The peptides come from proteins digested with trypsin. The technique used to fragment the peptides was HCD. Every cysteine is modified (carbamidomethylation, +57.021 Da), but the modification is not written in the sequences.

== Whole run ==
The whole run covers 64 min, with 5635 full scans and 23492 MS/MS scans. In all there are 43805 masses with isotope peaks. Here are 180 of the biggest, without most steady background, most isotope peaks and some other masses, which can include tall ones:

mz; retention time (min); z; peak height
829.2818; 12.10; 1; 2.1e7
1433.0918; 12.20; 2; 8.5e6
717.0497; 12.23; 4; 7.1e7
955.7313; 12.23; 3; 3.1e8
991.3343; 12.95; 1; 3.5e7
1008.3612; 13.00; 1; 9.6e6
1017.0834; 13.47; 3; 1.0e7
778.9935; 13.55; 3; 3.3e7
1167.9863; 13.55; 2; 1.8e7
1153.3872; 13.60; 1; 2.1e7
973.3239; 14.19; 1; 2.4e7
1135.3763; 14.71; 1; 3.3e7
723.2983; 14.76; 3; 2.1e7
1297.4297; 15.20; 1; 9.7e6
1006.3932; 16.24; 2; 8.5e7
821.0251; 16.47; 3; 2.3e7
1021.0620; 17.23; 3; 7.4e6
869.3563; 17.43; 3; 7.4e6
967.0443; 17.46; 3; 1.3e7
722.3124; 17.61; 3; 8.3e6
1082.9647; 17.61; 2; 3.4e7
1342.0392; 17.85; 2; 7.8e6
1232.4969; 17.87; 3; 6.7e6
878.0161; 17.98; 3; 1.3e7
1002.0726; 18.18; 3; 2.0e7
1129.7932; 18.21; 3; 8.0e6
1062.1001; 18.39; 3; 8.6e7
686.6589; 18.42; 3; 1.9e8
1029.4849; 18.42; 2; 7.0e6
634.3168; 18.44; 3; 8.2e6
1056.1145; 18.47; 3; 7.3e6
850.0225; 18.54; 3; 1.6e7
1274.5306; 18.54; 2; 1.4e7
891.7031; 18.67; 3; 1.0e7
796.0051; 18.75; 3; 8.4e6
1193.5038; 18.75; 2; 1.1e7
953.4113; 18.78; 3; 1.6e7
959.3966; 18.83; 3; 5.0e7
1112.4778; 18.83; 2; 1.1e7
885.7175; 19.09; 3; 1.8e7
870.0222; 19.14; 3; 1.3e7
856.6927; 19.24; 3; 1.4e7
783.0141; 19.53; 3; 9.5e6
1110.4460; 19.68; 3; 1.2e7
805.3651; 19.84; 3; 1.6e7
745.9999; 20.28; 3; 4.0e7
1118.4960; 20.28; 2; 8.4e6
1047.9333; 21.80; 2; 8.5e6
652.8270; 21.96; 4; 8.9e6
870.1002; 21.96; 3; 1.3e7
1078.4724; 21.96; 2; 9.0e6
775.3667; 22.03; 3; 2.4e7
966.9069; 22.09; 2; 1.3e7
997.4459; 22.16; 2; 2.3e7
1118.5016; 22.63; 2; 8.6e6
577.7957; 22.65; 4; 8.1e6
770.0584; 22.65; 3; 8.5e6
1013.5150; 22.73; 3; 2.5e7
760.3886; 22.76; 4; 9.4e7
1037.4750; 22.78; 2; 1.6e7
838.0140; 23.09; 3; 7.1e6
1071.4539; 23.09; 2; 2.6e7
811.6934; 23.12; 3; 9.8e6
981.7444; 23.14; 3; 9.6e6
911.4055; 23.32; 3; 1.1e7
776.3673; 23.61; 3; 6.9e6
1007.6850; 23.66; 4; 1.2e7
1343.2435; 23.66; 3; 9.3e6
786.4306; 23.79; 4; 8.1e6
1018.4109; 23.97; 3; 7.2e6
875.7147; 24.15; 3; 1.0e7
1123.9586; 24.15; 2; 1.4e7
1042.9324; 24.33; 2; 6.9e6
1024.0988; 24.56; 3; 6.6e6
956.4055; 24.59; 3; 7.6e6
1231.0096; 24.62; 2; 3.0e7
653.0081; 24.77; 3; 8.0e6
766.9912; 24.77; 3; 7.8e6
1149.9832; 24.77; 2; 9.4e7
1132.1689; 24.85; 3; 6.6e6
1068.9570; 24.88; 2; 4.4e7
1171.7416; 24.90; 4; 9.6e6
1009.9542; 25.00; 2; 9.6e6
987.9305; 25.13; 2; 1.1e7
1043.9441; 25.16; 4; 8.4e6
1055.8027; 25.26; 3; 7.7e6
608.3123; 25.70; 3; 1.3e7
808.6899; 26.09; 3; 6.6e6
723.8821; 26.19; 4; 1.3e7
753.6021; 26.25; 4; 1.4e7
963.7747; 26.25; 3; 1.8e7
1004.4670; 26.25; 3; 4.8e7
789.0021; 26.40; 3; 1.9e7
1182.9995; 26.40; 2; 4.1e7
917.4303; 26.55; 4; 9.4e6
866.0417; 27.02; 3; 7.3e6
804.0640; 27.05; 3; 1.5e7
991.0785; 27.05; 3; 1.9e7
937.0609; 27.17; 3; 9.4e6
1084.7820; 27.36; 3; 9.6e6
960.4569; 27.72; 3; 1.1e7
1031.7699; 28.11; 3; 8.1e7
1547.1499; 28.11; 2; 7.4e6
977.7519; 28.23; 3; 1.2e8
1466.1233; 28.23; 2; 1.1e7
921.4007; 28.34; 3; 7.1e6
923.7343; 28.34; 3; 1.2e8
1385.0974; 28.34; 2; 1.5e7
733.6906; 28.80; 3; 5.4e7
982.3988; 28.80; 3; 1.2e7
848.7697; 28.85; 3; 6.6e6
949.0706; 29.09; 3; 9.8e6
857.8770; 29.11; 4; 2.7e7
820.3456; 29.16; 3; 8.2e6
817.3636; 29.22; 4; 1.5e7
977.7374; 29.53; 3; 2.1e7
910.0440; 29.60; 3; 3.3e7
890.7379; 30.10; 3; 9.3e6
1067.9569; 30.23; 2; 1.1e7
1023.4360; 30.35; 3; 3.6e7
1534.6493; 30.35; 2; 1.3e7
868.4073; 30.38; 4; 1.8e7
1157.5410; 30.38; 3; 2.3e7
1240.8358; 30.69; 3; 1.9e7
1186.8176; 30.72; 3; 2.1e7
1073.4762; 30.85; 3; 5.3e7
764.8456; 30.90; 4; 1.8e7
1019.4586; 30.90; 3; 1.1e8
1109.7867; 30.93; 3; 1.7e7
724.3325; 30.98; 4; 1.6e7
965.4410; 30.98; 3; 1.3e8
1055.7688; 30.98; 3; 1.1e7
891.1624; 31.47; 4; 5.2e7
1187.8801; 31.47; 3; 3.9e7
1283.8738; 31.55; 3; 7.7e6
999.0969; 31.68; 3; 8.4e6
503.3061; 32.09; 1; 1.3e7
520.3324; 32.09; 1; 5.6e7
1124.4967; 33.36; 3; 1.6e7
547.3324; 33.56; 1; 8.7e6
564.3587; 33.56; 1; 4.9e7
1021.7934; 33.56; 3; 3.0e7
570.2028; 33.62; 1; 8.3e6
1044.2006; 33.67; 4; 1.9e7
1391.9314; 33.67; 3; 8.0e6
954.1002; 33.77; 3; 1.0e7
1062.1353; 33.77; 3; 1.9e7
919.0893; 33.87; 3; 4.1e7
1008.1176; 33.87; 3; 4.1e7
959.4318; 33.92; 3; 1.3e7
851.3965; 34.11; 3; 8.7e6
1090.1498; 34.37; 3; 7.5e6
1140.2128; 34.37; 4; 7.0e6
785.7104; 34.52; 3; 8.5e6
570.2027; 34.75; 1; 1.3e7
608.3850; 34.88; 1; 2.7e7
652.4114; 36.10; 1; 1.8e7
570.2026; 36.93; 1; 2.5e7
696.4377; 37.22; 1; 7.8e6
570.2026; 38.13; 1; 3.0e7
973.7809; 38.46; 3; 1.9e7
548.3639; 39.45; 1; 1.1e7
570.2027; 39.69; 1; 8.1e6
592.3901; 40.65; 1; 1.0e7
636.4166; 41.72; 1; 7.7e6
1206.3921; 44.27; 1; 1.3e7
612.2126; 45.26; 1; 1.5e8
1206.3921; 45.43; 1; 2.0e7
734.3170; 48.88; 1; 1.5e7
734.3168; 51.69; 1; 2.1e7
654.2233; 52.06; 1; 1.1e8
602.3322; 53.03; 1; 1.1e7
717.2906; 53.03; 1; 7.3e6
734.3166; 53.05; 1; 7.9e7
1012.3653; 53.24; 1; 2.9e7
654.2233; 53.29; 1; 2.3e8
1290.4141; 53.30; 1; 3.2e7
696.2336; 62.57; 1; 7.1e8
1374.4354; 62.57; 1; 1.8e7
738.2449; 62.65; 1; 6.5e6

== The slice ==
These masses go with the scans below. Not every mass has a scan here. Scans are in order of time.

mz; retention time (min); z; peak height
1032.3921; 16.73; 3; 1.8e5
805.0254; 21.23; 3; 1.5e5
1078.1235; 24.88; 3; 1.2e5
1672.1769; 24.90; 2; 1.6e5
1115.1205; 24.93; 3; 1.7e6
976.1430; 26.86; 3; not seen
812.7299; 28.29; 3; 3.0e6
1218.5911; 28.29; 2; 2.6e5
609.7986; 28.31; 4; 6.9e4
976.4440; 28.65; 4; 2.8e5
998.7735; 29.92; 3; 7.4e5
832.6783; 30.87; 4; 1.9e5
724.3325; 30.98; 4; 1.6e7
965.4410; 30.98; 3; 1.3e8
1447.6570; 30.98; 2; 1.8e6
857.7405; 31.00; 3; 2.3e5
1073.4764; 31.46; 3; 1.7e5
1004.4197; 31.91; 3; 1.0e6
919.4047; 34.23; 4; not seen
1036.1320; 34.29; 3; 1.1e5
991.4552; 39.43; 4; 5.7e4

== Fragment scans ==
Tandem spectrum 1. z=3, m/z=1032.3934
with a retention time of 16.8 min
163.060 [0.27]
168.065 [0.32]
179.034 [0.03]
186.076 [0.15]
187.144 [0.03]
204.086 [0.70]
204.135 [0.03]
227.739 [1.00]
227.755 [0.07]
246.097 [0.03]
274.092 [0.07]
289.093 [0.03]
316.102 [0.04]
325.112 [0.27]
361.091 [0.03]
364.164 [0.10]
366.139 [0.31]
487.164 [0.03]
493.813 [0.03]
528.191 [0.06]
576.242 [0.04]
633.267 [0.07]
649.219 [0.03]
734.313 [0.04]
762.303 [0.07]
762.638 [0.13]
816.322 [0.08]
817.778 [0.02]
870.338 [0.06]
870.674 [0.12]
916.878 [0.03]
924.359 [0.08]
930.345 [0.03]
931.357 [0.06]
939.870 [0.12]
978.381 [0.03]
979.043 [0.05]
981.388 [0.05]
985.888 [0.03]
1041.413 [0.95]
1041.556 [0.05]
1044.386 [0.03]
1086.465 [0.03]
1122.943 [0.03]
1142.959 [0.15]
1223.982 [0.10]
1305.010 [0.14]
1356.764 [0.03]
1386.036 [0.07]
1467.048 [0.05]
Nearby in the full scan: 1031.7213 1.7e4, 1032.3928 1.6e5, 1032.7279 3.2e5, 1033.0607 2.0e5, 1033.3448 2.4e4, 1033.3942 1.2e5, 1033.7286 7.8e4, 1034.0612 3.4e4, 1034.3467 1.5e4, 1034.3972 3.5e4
Assignment: LTCECEHN[Glycan:HexNAc2Hex5]TTGPDCGK (confidence 90%)
Ions assigned: 168.065 HexNAc-2H2O; 186.076 HexNAc-H2O; 187.144 a2; 204.086 HexNAc; 204.135 y2; 364.164 y3; 366.139 HexHexNAc; 528.191 Hex2HexNAc; 576.242 y5; 633.267 y6; 734.313 y7; 762.303 Y2+++; 762.638 Y2+++ isotope; 816.322 Y3+++; 870.338 Y4+++; 870.674 Y4+++ isotope; 924.359 Y5+++; 930.345 b7; 939.870 Y0++; 1041.413 Y1++; 1044.386 b8; 1086.465 y10; 1142.959 Y2++; 1223.982 Y3++; 1305.010 Y4++; 1386.036 Y5++

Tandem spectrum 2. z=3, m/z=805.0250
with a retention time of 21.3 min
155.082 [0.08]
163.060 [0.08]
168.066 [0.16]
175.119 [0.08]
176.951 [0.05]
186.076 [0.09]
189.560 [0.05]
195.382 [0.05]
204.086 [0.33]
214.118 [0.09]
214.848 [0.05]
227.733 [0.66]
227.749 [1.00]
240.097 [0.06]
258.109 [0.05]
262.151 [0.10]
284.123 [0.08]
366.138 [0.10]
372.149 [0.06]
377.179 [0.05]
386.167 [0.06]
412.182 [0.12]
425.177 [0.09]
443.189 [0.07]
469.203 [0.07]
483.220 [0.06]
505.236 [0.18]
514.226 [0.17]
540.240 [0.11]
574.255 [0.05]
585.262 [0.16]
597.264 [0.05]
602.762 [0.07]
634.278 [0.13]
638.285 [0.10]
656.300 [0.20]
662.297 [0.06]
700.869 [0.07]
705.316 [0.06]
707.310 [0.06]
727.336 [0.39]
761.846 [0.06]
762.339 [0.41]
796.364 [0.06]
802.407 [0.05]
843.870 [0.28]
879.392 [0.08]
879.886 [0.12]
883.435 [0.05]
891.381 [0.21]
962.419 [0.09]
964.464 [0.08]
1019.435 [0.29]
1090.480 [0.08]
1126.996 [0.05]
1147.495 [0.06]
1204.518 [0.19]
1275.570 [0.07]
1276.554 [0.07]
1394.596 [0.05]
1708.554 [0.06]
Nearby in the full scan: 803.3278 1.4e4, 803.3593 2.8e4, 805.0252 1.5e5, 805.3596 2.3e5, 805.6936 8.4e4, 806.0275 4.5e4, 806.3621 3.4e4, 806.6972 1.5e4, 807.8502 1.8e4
Assignment: AAAGGDAAAAPGEQAGGAGAEGAEGGESR (confidence 99%)
Ions assigned: 155.082 int PG; 175.119 y1; 214.118 b3; 240.097 int EQ-H2O; 258.109 int EQ; 262.151 y2; 284.123 int PGE; 386.167 int GEQA; 412.182 int PGEQ; 425.177 b6-H2O; 443.189 b6; 483.220 int PGEQA; 505.236 y5; 514.226 b7; 540.240 int PGEQAG; 574.255 y13++; 585.262 b8; 602.762 y14++; 634.278 y6; 638.285 y15++; 656.300 b9; 705.316 y7; 727.336 b10; 762.339 y8; 843.870 y19++; 879.392 y20++; 879.886 y20++ isotope; 891.381 y9; 962.419 y10; 1019.435 y11; 1090.480 y12; 1126.996 y27-H2O++; 1147.495 y13; 1204.518 y14

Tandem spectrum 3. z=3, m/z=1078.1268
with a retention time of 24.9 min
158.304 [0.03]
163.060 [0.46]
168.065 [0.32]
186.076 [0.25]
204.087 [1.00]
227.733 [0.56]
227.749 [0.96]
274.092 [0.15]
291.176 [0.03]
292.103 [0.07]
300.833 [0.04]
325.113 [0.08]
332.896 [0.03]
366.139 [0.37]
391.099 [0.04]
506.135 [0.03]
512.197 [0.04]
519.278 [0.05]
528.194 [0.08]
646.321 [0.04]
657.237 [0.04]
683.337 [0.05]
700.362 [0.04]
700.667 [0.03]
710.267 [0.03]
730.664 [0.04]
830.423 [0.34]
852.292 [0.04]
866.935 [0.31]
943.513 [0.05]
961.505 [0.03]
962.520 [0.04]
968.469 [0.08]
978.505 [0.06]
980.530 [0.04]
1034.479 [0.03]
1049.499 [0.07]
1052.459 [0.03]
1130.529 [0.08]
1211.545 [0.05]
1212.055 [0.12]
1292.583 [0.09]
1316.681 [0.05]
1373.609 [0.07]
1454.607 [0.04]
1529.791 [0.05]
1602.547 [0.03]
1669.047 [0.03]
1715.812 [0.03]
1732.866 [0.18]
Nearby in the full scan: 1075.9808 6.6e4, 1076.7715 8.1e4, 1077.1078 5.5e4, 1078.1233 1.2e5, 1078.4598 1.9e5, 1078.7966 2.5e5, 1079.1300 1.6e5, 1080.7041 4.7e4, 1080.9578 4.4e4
Assignment: VNSSQALPVDGSEVK with an N-glycan of about 1703 Da, composition not settled (confidence 90%)
Ions assigned: 168.065 HexNAc-2H2O; 186.076 HexNAc-H2O; 204.087 HexNAc; 366.139 HexHexNAc; 519.278 y5; 528.194 Hex2HexNAc; 683.337 b7-NH3; 700.362 b7; 830.423 y8; 866.935 Y1++; 943.513 y9; 968.469 Y2++; 1049.499 Y3++; 1130.529 Y4++; 1211.545 Y5++; 1212.055 Y5++ isotope; 1316.681 y13; 1529.791 Y0; 1732.866 Y1

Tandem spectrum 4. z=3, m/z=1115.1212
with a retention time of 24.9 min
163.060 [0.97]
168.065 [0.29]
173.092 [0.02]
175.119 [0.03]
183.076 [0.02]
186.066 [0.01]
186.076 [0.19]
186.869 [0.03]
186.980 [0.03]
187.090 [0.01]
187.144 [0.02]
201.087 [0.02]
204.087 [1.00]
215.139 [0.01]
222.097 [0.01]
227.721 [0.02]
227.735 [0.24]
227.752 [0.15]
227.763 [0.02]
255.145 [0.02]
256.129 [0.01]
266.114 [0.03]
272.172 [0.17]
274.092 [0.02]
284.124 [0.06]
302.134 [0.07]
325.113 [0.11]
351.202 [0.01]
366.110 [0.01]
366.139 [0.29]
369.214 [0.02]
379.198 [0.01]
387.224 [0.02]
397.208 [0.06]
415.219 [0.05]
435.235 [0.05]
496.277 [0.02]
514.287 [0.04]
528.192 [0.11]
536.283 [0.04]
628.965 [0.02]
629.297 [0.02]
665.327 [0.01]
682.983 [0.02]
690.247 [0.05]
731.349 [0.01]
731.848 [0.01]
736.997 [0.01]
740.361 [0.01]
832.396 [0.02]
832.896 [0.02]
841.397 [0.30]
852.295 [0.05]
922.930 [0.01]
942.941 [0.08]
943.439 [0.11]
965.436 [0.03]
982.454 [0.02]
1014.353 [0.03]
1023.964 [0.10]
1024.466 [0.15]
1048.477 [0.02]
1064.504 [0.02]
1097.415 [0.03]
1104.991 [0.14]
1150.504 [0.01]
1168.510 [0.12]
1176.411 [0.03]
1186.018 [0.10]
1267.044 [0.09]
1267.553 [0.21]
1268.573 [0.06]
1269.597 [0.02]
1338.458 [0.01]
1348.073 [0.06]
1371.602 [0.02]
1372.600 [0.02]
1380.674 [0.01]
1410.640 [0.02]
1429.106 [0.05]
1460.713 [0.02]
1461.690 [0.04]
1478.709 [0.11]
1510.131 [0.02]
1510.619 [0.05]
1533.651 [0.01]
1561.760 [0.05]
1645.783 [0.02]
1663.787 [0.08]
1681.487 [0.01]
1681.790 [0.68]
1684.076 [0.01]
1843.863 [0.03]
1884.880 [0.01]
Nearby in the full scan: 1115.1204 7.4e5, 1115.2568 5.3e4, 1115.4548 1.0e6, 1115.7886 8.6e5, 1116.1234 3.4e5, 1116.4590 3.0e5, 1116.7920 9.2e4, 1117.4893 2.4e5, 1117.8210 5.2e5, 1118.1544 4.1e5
Assignment: EATIVGEN[Glycan:HexNAc2Hex9]ETYPR (confidence 90%)
Ions assigned: 168.065 HexNAc-2H2O; 173.092 a2; 175.119 y1; 183.076 b2-H2O; 186.076 HexNAc-H2O; 187.144 int TI-CO; 201.087 b2; 204.087 HexNAc; 215.139 int TI; 255.145 y2-NH3; 272.172 y2; 284.124 b3-H2O; 302.134 b3; 366.139 HexHexNAc; 387.224 a4; 397.208 b4-H2O; 415.219 b4; 435.235 y3; 496.277 b5-H2O; 514.287 b5; 528.192 Hex2HexNAc; 536.283 y4; 628.965 Y2+++; 629.297 Y2+++ isotope; 665.327 y5; 682.983 Y3+++; 736.997 Y4+++; 841.397 Y1++; 942.941 Y2++; 943.439 b9; 965.436 y8; 1023.964 Y3++; 1024.466 Y3++ isotope; 1064.504 y9; 1104.991 Y4++; 1186.018 Y5++; 1478.709 Y0; 1681.790 Y1; 1884.880 Y2

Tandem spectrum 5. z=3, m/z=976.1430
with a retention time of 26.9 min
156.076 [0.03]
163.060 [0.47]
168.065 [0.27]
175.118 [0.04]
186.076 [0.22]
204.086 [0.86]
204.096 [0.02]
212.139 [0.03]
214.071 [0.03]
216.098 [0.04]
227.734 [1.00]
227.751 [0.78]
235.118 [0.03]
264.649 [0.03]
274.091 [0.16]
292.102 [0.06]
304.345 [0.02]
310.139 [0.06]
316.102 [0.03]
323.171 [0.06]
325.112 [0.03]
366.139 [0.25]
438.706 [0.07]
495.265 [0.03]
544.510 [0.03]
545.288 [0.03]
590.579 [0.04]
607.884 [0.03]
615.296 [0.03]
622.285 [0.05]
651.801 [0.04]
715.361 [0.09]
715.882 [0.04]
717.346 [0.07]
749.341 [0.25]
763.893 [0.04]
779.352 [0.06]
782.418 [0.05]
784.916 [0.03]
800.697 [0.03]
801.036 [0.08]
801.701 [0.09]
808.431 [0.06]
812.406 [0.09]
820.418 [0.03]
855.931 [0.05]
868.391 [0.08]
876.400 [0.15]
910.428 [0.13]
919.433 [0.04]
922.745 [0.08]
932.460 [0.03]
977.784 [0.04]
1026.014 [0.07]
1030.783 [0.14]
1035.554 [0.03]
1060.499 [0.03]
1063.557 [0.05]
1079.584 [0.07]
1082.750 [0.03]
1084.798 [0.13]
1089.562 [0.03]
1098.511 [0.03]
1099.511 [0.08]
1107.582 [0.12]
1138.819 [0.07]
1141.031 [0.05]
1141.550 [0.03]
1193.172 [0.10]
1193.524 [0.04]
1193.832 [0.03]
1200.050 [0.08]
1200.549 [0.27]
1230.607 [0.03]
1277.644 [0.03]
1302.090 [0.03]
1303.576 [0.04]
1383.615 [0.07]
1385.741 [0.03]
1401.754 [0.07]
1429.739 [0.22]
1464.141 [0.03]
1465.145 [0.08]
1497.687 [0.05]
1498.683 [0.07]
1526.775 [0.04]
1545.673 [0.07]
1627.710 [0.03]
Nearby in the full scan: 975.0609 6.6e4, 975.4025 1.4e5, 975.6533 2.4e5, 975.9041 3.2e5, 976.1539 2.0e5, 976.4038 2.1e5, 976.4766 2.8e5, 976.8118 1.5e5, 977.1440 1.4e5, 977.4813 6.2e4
Assignment: RPTTPGPTPTTPPQPPDPSQPPPGPM[Oxidation]QH (confidence 90%)
Ions assigned: 156.076 y1; 438.706 y8++; 495.265 b10-NH3++; 545.288 b11-H2O++; 717.346 y14-CH4SO++; 749.341 y14++; 763.893 b15++; 779.352 y7; 808.431 b8; 812.406 y8-CH4SO; 876.400 y8; 910.428 y17++; 1026.014 b20++; 1079.584 a11; 1089.562 b11-H2O; 1107.582 b11; 1303.576 y12; 1383.615 y13-NH3; 1401.754 a14; 1429.739 b14; 1497.687 y14; 1498.683 y14 isotope; 1526.775 b15

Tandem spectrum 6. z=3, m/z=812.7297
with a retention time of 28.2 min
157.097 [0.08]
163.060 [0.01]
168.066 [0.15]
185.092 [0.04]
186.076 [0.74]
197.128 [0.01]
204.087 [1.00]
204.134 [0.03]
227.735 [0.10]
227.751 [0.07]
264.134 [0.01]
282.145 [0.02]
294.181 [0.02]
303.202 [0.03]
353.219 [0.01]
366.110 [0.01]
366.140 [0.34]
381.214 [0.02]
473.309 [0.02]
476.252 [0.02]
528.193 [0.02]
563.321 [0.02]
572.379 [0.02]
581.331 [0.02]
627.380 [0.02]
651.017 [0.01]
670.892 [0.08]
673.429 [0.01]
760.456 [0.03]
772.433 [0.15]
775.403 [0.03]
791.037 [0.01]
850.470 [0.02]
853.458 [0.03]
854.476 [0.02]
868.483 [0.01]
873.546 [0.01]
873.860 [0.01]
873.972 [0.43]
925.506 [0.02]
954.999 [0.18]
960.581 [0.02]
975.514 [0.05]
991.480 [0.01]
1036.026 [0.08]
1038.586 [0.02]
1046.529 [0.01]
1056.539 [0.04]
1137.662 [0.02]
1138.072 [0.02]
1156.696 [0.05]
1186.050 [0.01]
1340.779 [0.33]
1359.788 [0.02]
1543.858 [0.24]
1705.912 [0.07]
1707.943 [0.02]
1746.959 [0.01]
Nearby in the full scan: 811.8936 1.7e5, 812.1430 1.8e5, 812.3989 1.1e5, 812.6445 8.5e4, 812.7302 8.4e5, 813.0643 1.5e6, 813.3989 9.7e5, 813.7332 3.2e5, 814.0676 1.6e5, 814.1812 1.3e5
Assignment: SPPVSLSTVGIVGK with O-linked sugar of composition HexNAc3Hex3 (+1095.397 Da) (unlocalised) (confidence 90%)
Ions assigned: 157.097 a2; 168.066 HexNAc-2H2O; 185.092 b2; 186.076 HexNAc-H2O; 197.128 int PV; 204.087 HexNAc; 204.134 y2; 264.134 b3-H2O; 282.145 b3; 294.181 int PPV; 303.202 y3; 353.219 a4; 366.140 HexHexNAc; 381.214 b4; 473.309 y5; 528.193 Hex2HexNAc; 563.321 b6-H2O; 572.379 y6; 581.331 b6; 627.380 y13++; 670.892 Y0++; 673.429 y7; 760.456 y8; 772.433 Y1++; 850.470 b9-H2O; 868.483 b9; 873.546 y9; 925.506 b10; 960.581 y10; 1038.586 b11; 1137.662 b12; 1156.696 y12; 1340.779 Y0; 1543.858 Y1

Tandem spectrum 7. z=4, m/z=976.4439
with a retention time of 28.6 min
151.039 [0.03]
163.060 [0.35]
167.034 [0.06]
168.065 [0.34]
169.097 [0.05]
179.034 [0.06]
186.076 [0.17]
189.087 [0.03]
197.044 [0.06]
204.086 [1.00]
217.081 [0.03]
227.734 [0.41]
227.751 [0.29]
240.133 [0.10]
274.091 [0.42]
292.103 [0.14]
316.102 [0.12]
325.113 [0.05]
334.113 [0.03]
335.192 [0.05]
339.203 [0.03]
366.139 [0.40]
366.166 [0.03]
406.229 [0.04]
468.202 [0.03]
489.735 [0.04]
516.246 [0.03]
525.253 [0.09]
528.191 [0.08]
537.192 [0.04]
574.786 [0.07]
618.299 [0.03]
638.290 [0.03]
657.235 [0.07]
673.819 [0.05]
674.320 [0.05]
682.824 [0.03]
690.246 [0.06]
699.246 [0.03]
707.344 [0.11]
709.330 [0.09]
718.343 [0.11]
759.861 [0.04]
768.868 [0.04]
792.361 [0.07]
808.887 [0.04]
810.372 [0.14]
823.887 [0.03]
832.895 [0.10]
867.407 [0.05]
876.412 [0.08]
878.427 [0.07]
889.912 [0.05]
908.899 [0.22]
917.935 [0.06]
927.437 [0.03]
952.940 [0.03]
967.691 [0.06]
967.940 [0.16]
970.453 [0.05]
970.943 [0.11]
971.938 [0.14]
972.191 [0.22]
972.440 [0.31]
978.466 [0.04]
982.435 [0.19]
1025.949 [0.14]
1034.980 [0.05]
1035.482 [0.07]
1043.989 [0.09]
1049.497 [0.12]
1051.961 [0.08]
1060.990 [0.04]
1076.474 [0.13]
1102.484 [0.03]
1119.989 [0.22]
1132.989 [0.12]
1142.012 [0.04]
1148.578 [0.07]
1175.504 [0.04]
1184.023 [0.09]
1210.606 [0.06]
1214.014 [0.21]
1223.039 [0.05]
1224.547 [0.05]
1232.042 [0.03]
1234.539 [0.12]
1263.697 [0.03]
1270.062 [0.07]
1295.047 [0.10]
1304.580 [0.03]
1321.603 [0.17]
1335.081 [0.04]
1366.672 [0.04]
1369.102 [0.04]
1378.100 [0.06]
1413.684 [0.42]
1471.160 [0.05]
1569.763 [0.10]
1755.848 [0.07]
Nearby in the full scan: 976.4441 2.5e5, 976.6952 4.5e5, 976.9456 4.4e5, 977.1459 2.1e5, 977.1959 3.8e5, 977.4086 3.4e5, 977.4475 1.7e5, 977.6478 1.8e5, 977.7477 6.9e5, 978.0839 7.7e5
Assignment: STHSGPAATPAAVSEATQSTSFPTCHPPQSGGSSSMATSK (confidence 99%)
Ions assigned: 189.087 b2; 240.133 int PAA; 335.192 y3; 339.203 int PAAV; 406.229 y4; 489.735 b11++; 516.246 b12-H2O++; 525.253 b12++; 574.786 b13++; 618.299 b14++; 638.290 b7; 673.819 b15-H2O++; 674.320 b15-H2O++ isotope; 682.824 b15++; 709.330 b8; 718.343 b16++; 759.861 b17-H2O++; 768.868 b17++; 792.361 b9-H2O; 810.372 b9; 823.887 b18-H2O++; 832.895 b18++; 867.407 b19-H2O++; 876.412 b19++; 908.899 y18++; 917.935 b20-H2O++; 970.453 b21++; 971.938 precursor-H2O++++; 972.191 precursor-NH3++++; 972.440 precursor-NH3++++ isotope; 978.466 b11; 982.435 y19++; 1025.949 y20++; 1034.980 b22-H2O++; 1035.482 b22-NH3++; 1043.989 b22++; 1049.497 b12; 1076.474 y21++; 1119.989 y22++; 1148.578 b13; 1175.504 y23-NH3++; 1184.023 y23++; 1224.547 y13; 1234.539 y24++; 1270.062 y25++; 1304.580 y14-NH3; 1321.603 y14; 1369.102 y27-H2O++; 1378.100 y27++

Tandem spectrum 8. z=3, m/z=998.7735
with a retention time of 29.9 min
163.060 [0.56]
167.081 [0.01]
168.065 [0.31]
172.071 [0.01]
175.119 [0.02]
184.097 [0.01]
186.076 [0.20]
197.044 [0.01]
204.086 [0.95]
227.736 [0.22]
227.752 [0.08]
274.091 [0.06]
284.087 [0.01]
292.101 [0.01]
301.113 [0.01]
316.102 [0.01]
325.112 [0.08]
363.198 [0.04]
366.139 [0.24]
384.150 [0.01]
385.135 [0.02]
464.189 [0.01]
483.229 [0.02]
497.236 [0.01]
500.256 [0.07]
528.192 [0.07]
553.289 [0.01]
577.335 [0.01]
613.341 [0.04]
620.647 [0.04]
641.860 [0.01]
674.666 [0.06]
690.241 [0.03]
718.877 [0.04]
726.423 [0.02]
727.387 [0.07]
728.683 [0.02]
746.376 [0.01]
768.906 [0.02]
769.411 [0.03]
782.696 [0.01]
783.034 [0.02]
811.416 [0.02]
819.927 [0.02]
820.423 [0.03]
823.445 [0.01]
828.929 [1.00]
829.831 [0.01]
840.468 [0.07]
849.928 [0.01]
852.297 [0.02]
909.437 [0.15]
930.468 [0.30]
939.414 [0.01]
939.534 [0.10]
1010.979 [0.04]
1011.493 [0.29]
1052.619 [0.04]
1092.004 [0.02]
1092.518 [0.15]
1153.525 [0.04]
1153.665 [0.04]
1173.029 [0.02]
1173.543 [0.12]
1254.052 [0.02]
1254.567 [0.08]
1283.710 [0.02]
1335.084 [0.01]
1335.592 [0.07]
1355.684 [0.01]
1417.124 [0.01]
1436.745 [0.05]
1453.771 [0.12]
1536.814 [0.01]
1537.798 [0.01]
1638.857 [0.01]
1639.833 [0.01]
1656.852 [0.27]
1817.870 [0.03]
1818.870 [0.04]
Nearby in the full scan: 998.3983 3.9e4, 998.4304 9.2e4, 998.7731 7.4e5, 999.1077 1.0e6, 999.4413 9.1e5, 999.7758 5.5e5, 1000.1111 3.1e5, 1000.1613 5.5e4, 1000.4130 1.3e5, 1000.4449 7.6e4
Assignment: GNETIVNLIHSTR, glycosylated (about 1541 Da of glycan, composition uncertain) (confidence 90%)
Ions assigned: 168.065 HexNAc-2H2O; 172.071 b2; 175.119 y1; 186.076 HexNAc-H2O; 204.086 HexNAc; 284.087 b3-NH3; 301.113 b3; 363.198 y3; 366.139 HexHexNAc; 384.150 b4-H2O; 385.135 b4-NH3; 483.229 y4-NH3; 497.236 b5-H2O; 500.256 y4; 528.192 Hex2HexNAc; 577.335 y10++; 613.341 y5; 620.647 Y2+++; 641.860 y11++; 674.666 Y3+++; 726.423 y6; 727.387 Y0++; 728.683 Y4+++; 782.696 Y5+++; 783.034 Y5+++ isotope; 828.929 Y1++; 840.468 y7; 930.468 Y2++; 939.534 y8; 1011.493 Y3++; 1052.619 y9; 1092.518 Y4++; 1153.665 y10; 1173.543 Y5++; 1453.771 Y0; 1656.852 Y1

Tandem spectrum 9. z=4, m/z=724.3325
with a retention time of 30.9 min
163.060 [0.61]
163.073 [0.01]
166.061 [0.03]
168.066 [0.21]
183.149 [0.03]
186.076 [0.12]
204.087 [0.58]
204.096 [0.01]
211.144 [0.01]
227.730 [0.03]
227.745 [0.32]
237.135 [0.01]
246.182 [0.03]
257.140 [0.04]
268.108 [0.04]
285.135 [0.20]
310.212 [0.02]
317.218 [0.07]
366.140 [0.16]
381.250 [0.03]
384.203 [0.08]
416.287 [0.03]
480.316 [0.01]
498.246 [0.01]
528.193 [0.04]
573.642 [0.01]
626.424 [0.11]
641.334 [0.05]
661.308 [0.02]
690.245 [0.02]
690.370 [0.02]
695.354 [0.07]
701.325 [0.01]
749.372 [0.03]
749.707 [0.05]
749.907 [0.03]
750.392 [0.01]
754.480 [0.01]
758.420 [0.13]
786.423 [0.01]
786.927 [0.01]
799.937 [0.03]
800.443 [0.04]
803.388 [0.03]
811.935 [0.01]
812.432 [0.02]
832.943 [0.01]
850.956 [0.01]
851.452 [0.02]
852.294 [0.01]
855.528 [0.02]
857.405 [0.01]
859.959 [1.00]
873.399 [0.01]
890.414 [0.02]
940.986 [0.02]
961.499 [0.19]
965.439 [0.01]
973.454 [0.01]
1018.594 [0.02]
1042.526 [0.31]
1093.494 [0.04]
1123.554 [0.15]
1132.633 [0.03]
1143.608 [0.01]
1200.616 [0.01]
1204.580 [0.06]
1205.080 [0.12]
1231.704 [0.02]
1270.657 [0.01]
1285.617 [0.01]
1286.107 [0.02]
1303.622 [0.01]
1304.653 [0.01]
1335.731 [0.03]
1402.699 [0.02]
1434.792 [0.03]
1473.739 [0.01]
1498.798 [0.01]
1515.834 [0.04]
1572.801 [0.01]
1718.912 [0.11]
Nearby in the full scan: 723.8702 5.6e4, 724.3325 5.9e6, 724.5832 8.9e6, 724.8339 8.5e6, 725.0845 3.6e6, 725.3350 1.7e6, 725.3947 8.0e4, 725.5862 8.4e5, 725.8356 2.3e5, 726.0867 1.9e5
Assignment: FHVN[Glycan:HexNAc2Hex6]YTQPLVAVK (confidence 90%)
Ions assigned: 168.066 HexNAc-2H2O; 183.149 int PL-CO; 186.076 HexNAc-H2O; 204.087 HexNAc; 211.144 int PL; 237.135 int HV; 246.182 y2; 257.140 a2; 285.135 b2; 310.212 int PLV; 317.218 y3; 366.140 HexHexNAc; 381.250 int PLVA; 384.203 b3; 416.287 y4; 480.316 int PLVAV; 498.246 b4; 528.193 Hex2HexNAc; 573.642 Y1+++; 626.424 y6; 641.334 Y2+++; 661.308 b5; 695.354 Y3+++; 749.372 Y4+++; 749.707 Y4+++ isotope; 754.480 y7; 758.420 Y0++; 803.388 Y5+++; 855.528 y8; 859.959 Y1++; 890.414 b7; 961.499 Y2++; 965.439 precursor+++; 1018.594 y9; 1042.526 Y3++; 1123.554 Y4++; 1132.633 y10; 1204.580 Y5++; 1205.080 Y5++ isotope; 1231.704 y11; 1270.657 b11; 1515.834 Y0; 1718.912 Y1

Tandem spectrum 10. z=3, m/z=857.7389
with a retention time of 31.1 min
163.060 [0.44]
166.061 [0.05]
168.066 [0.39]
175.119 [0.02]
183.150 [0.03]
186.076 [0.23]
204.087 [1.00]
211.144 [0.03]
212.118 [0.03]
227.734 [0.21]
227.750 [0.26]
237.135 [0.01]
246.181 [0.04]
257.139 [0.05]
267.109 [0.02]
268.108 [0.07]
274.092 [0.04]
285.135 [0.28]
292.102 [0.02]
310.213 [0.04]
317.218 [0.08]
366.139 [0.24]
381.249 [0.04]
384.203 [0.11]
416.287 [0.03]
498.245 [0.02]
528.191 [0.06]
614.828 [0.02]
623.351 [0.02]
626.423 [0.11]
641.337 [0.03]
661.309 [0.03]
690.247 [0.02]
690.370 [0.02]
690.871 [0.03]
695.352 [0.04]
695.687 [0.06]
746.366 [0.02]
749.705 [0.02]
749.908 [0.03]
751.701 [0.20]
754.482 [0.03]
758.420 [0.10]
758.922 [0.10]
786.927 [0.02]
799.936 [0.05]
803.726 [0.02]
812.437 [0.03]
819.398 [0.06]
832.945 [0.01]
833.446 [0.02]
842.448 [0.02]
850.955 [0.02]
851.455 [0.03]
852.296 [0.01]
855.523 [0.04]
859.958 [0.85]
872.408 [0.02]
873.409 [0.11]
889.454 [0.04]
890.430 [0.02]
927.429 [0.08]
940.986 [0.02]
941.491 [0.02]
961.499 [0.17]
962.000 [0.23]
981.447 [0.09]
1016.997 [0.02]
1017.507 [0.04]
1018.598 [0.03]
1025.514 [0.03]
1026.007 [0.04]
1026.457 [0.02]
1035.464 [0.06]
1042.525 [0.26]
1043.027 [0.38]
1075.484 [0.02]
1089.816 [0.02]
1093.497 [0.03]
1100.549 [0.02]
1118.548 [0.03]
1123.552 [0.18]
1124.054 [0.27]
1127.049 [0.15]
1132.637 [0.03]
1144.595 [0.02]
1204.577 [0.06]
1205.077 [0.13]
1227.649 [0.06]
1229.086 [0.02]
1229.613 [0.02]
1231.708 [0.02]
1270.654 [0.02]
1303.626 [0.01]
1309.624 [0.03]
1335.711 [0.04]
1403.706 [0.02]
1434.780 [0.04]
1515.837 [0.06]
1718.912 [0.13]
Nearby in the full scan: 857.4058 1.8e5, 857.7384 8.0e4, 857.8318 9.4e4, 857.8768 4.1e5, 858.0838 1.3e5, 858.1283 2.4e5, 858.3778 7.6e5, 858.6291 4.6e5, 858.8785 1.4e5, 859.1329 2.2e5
Assignment: FHVNYTQPLVAVK plus an N-glycan near 1054 Da; its composition is open, taking the precursor as the M+1 isotope peak (confidence 90%)
Ions assigned: 168.066 HexNAc-2H2O; 183.150 int PL-CO; 186.076 HexNAc-H2O; 204.087 HexNAc; 211.144 int PL; 237.135 int HV; 246.181 y2; 257.139 a2; 285.135 b2; 310.213 int PLV; 317.218 y3; 366.139 HexHexNAc; 381.249 int PLVA; 384.203 b3; 416.287 y4; 498.245 b4; 528.191 Hex2HexNAc; 626.423 y6; 641.337 Y2+++; 661.309 b5; 695.352 Y3+++; 695.687 Y3+++ isotope; 754.482 y7; 758.420 Y0++; 758.922 Y0++ isotope; 855.523 y8; 859.958 Y1++; 872.408 b7-H2O; 961.499 Y2++; 962.000 Y2++ isotope; 1018.598 y9; 1042.525 Y3++; 1043.027 Y3++ isotope; 1100.549 b9; 1123.552 Y4++; 1124.054 Y4++ isotope; 1132.637 y10; 1204.577 Y5++; 1205.077 Y5++ isotope; 1231.708 y11; 1270.654 b11; 1515.837 Y0; 1718.912 Y1

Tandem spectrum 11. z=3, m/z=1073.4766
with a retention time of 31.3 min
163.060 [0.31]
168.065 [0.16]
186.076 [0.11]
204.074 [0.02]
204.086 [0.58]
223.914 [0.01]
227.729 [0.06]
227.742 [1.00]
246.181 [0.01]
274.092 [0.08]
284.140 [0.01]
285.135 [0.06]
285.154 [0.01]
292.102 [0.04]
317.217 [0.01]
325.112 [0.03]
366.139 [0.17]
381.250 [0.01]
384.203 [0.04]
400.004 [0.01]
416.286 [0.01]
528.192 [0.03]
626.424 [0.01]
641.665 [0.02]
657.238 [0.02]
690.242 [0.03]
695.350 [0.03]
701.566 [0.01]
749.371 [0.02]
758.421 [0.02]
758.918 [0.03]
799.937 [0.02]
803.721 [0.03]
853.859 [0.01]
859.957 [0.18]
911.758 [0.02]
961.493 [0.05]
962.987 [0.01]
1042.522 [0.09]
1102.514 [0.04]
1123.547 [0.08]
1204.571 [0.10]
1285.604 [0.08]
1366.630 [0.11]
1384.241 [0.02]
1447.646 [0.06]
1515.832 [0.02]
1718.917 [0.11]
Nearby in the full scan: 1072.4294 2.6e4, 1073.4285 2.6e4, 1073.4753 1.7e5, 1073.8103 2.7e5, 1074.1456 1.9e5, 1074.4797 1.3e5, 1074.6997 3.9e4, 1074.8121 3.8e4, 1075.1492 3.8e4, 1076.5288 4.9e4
Assignment: FHVNYTQPLVAVK with an N-glycan of about 1703 Da, composition not settled (confidence 90%)
Ions assigned: 168.065 HexNAc-2H2O; 186.076 HexNAc-H2O; 204.086 HexNAc; 246.181 y2; 285.135 b2; 317.217 y3; 366.139 HexHexNAc; 381.250 int PLVA; 384.203 b3; 416.286 y4; 528.192 Hex2HexNAc; 626.424 y6; 695.350 Y3+++; 749.371 Y4+++; 758.421 Y0++; 758.918 Y0++ isotope; 859.957 Y1++; 961.493 Y2++; 1042.522 Y3++; 1123.547 Y4++; 1204.571 Y5++; 1515.832 Y0; 1718.917 Y1

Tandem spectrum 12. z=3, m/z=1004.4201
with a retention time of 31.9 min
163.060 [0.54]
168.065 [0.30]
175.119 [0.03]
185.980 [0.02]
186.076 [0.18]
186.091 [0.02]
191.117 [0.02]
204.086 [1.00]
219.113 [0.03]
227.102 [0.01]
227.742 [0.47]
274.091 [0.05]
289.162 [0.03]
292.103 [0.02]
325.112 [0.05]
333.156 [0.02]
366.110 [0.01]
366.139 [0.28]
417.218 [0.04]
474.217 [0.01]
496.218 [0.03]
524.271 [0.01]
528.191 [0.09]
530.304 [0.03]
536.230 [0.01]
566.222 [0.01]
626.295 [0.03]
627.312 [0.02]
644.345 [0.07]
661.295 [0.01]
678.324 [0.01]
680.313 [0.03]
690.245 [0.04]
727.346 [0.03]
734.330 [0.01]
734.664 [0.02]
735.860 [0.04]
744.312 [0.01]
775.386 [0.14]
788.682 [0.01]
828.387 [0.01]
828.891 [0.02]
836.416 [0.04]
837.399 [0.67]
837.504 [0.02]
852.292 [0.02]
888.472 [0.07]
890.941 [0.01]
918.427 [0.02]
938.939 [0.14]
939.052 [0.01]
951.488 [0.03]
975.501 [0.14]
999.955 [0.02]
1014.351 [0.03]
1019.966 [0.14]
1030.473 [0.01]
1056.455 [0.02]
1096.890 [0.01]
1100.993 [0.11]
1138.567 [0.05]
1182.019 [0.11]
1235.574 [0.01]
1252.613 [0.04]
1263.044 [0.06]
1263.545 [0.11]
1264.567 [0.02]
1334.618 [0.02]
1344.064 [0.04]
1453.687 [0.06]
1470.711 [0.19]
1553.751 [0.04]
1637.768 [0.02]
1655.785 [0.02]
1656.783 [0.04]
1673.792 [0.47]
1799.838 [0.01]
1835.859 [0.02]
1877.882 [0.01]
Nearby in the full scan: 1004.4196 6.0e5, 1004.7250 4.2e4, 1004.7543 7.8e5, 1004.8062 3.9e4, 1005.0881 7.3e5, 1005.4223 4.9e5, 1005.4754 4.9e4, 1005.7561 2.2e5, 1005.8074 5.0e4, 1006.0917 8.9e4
Assignment: FANYSIMNLQNR plus an N-glycan near 1541 Da; its composition is open (confidence 90%)
Ions assigned: 168.065 HexNAc-2H2O; 175.119 y1; 186.076 HexNAc-H2O; 191.117 a2; 204.086 HexNAc; 219.113 b2; 289.162 y2; 333.156 b3; 366.139 HexHexNAc; 417.218 y3; 496.218 b4; 528.191 Hex2HexNAc; 530.304 y4; 566.222 b5-NH3; 626.295 Y2+++; 644.345 y5; 678.324 b6-H2O; 680.313 Y3+++; 734.330 Y4+++; 734.664 Y4+++ isotope; 735.860 Y0++; 775.386 y6; 837.399 Y1++; 888.472 y7; 938.939 Y2++; 975.501 y8; 1019.966 Y3++; 1100.993 Y4++; 1138.567 y9; 1182.019 Y5++; 1235.574 y10-NH3; 1252.613 y10; 1470.711 Y0; 1673.792 Y1

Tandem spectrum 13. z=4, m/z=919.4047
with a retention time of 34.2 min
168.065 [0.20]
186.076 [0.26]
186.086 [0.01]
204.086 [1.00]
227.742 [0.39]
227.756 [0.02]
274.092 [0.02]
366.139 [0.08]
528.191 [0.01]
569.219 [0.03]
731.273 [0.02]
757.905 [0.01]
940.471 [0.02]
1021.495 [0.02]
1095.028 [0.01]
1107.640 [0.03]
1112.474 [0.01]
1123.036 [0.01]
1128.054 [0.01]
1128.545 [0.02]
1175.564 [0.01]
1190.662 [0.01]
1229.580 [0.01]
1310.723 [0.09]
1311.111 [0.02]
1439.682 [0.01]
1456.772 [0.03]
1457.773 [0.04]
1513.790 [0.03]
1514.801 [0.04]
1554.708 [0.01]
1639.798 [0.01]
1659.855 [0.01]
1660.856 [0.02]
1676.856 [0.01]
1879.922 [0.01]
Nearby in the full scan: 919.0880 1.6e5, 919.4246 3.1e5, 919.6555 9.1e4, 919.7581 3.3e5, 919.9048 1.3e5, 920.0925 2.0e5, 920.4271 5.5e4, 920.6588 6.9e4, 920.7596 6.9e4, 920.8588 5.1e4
Assignment: not identified

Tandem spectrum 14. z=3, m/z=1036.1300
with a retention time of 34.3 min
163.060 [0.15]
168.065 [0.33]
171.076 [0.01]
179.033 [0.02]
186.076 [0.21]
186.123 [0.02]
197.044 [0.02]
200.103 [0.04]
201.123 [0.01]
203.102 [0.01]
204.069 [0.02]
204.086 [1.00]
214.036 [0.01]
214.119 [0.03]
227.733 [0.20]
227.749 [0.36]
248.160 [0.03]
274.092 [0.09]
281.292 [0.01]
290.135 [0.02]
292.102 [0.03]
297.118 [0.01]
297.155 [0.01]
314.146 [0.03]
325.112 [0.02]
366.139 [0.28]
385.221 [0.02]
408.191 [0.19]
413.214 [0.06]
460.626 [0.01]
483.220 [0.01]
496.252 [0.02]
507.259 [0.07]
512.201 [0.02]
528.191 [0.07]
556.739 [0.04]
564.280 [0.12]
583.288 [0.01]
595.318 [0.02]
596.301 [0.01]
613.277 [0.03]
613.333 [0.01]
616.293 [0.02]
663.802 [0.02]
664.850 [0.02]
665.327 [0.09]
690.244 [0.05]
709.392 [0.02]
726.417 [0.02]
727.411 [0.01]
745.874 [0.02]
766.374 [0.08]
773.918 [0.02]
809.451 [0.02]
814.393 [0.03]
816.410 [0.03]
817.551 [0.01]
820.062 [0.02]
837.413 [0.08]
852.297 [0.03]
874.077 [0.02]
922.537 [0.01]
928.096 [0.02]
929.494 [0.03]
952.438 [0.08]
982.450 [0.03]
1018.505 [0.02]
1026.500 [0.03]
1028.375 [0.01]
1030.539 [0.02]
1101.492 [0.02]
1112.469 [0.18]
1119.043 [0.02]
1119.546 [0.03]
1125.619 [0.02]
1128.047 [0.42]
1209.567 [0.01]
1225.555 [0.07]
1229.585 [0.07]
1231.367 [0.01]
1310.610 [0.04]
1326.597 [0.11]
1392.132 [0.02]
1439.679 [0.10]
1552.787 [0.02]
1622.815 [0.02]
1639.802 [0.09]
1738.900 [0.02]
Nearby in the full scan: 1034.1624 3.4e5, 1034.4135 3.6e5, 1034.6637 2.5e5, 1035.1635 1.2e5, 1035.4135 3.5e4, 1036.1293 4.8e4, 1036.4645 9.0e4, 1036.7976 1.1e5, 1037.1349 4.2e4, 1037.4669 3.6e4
Assignment: AQNVSILTLCDATTGVCTK plus an N-glycan near 1054 Da; its composition is open (confidence 90%)
Ions assigned: 168.065 HexNAc-2H2O; 186.076 HexNAc-H2O; 186.123 int NV-CO; 200.103 b2; 201.123 int SI; 203.102 int TT; 204.086 HexNAc; 214.119 int NV; 248.160 y2; 297.118 b3-NH3; 314.146 b3; 366.139 HexHexNAc; 385.221 a4; 408.191 y3; 413.214 b4; 483.220 b5-NH3; 507.259 y4; 528.191 Hex2HexNAc; 556.739 y10++; 564.280 y5; 595.318 b6-H2O; 596.301 b6-NH3; 613.277 y11++; 613.333 b6; 663.802 y12++; 665.327 y6; 709.392 b7-NH3; 726.417 b7; 766.374 y7; 809.451 b8-H2O; 820.062 Y2+++; 837.413 y8; 874.077 Y3+++; 922.537 b9-H2O; 928.096 Y4+++; 952.438 y9; 1026.500 Y0++; 1112.469 y10; 1128.047 Y1++; 1225.555 y11; 1229.585 Y2++; 1310.610 Y3++; 1326.597 y12; 1439.679 y13; 1639.802 y15

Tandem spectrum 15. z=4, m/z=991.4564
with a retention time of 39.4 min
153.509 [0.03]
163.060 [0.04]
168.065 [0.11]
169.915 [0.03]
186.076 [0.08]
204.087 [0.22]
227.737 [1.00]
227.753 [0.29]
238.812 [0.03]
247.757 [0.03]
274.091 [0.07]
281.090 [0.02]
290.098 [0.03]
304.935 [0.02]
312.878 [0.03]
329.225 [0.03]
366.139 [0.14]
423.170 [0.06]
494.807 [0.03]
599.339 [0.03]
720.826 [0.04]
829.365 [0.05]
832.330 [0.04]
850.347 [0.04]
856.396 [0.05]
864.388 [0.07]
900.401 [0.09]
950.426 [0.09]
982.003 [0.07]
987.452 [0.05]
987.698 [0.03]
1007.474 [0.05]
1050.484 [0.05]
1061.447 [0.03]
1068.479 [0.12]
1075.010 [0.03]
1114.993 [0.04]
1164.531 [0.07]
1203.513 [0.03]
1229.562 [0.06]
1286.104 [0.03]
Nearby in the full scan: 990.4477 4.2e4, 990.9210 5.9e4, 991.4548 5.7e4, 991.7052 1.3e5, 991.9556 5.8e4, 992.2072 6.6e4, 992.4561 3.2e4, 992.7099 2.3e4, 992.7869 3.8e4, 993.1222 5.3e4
Assignment: SSDASSESVQTVSQIEVESLTAASESADVPDHTNANSGR (confidence 90%)
Ions assigned: 290.098 b3; 720.826 y14++; 832.330 b9-H2O; 850.347 b9; 856.396 y8; 864.388 y17++; 950.426 y19++; 1050.484 y21++; 1061.447 b11-H2O; 1068.479 y10; 1114.993 y22++; 1164.531 y23++

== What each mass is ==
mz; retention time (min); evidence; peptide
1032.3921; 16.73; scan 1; LTCECEHN[Glycan:HexNAc2Hex5]TTGPDCGK
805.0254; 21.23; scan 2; AAAGGDAAAAPGEQAGGAGAEGAEGGESR
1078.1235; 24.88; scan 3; VNSSQALPVDGSEVK, glycosylated (about 1703 Da of glycan, composition uncertain)
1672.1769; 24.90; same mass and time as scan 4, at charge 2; EATIVGEN[Glycan:HexNAc2Hex9]ETYPR
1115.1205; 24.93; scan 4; EATIVGEN[Glycan:HexNAc2Hex9]ETYPR
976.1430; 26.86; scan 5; RPTTPGPTPTTPPQPPDPSQPPPGPM[Oxidation]QH
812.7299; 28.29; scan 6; SPPVSLSTVGIVGK + O-linked sugar of composition HexNAc3Hex3 (+1095.397 Da) (site open)
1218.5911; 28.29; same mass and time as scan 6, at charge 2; SPPVSLSTVGIVGK, carrying O-linked sugar of composition HexNAc3Hex3 (+1095.397 Da) at an undetermined site
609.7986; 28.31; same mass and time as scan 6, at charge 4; SPPVSLSTVGIVGK and O-linked sugar of composition HexNAc3Hex3 (+1095.397 Da), position not fixed by the fragments
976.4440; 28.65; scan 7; STHSGPAATPAAVSEATQSTSFPTCHPPQSGGSSSMATSK
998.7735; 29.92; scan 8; GNETIVNLIHSTR carrying about 1541 Da of N-glycan of unsettled composition
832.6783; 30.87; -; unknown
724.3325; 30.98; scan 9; FHVN[Glycan:HexNAc2Hex6]YTQPLVAVK
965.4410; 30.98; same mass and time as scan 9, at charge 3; FHVN[Glycan:HexNAc2Hex6]YTQPLVAVK
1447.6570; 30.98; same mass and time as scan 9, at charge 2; FHVN[Glycan:HexNAc2Hex6]YTQPLVAVK
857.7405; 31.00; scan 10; FHVNYTQPLVAVK plus an N-glycan near 1054 Da; its composition is open, taking the precursor as the M+1 isotope peak
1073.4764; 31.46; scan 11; FHVNYTQPLVAVK, glycosylated (about 1703 Da of glycan, composition uncertain)
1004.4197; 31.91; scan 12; FANYSIMNLQNR with an N-glycan of about 1541 Da, composition not settled
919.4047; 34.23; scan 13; unknown
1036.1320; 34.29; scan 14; AQNVSILTLCDATTGVCTK, glycosylated (about 1054 Da of glycan, composition uncertain)
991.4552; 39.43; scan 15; SSDASSESVQTVSQIEVESLTAASESADVPDHTNANSGR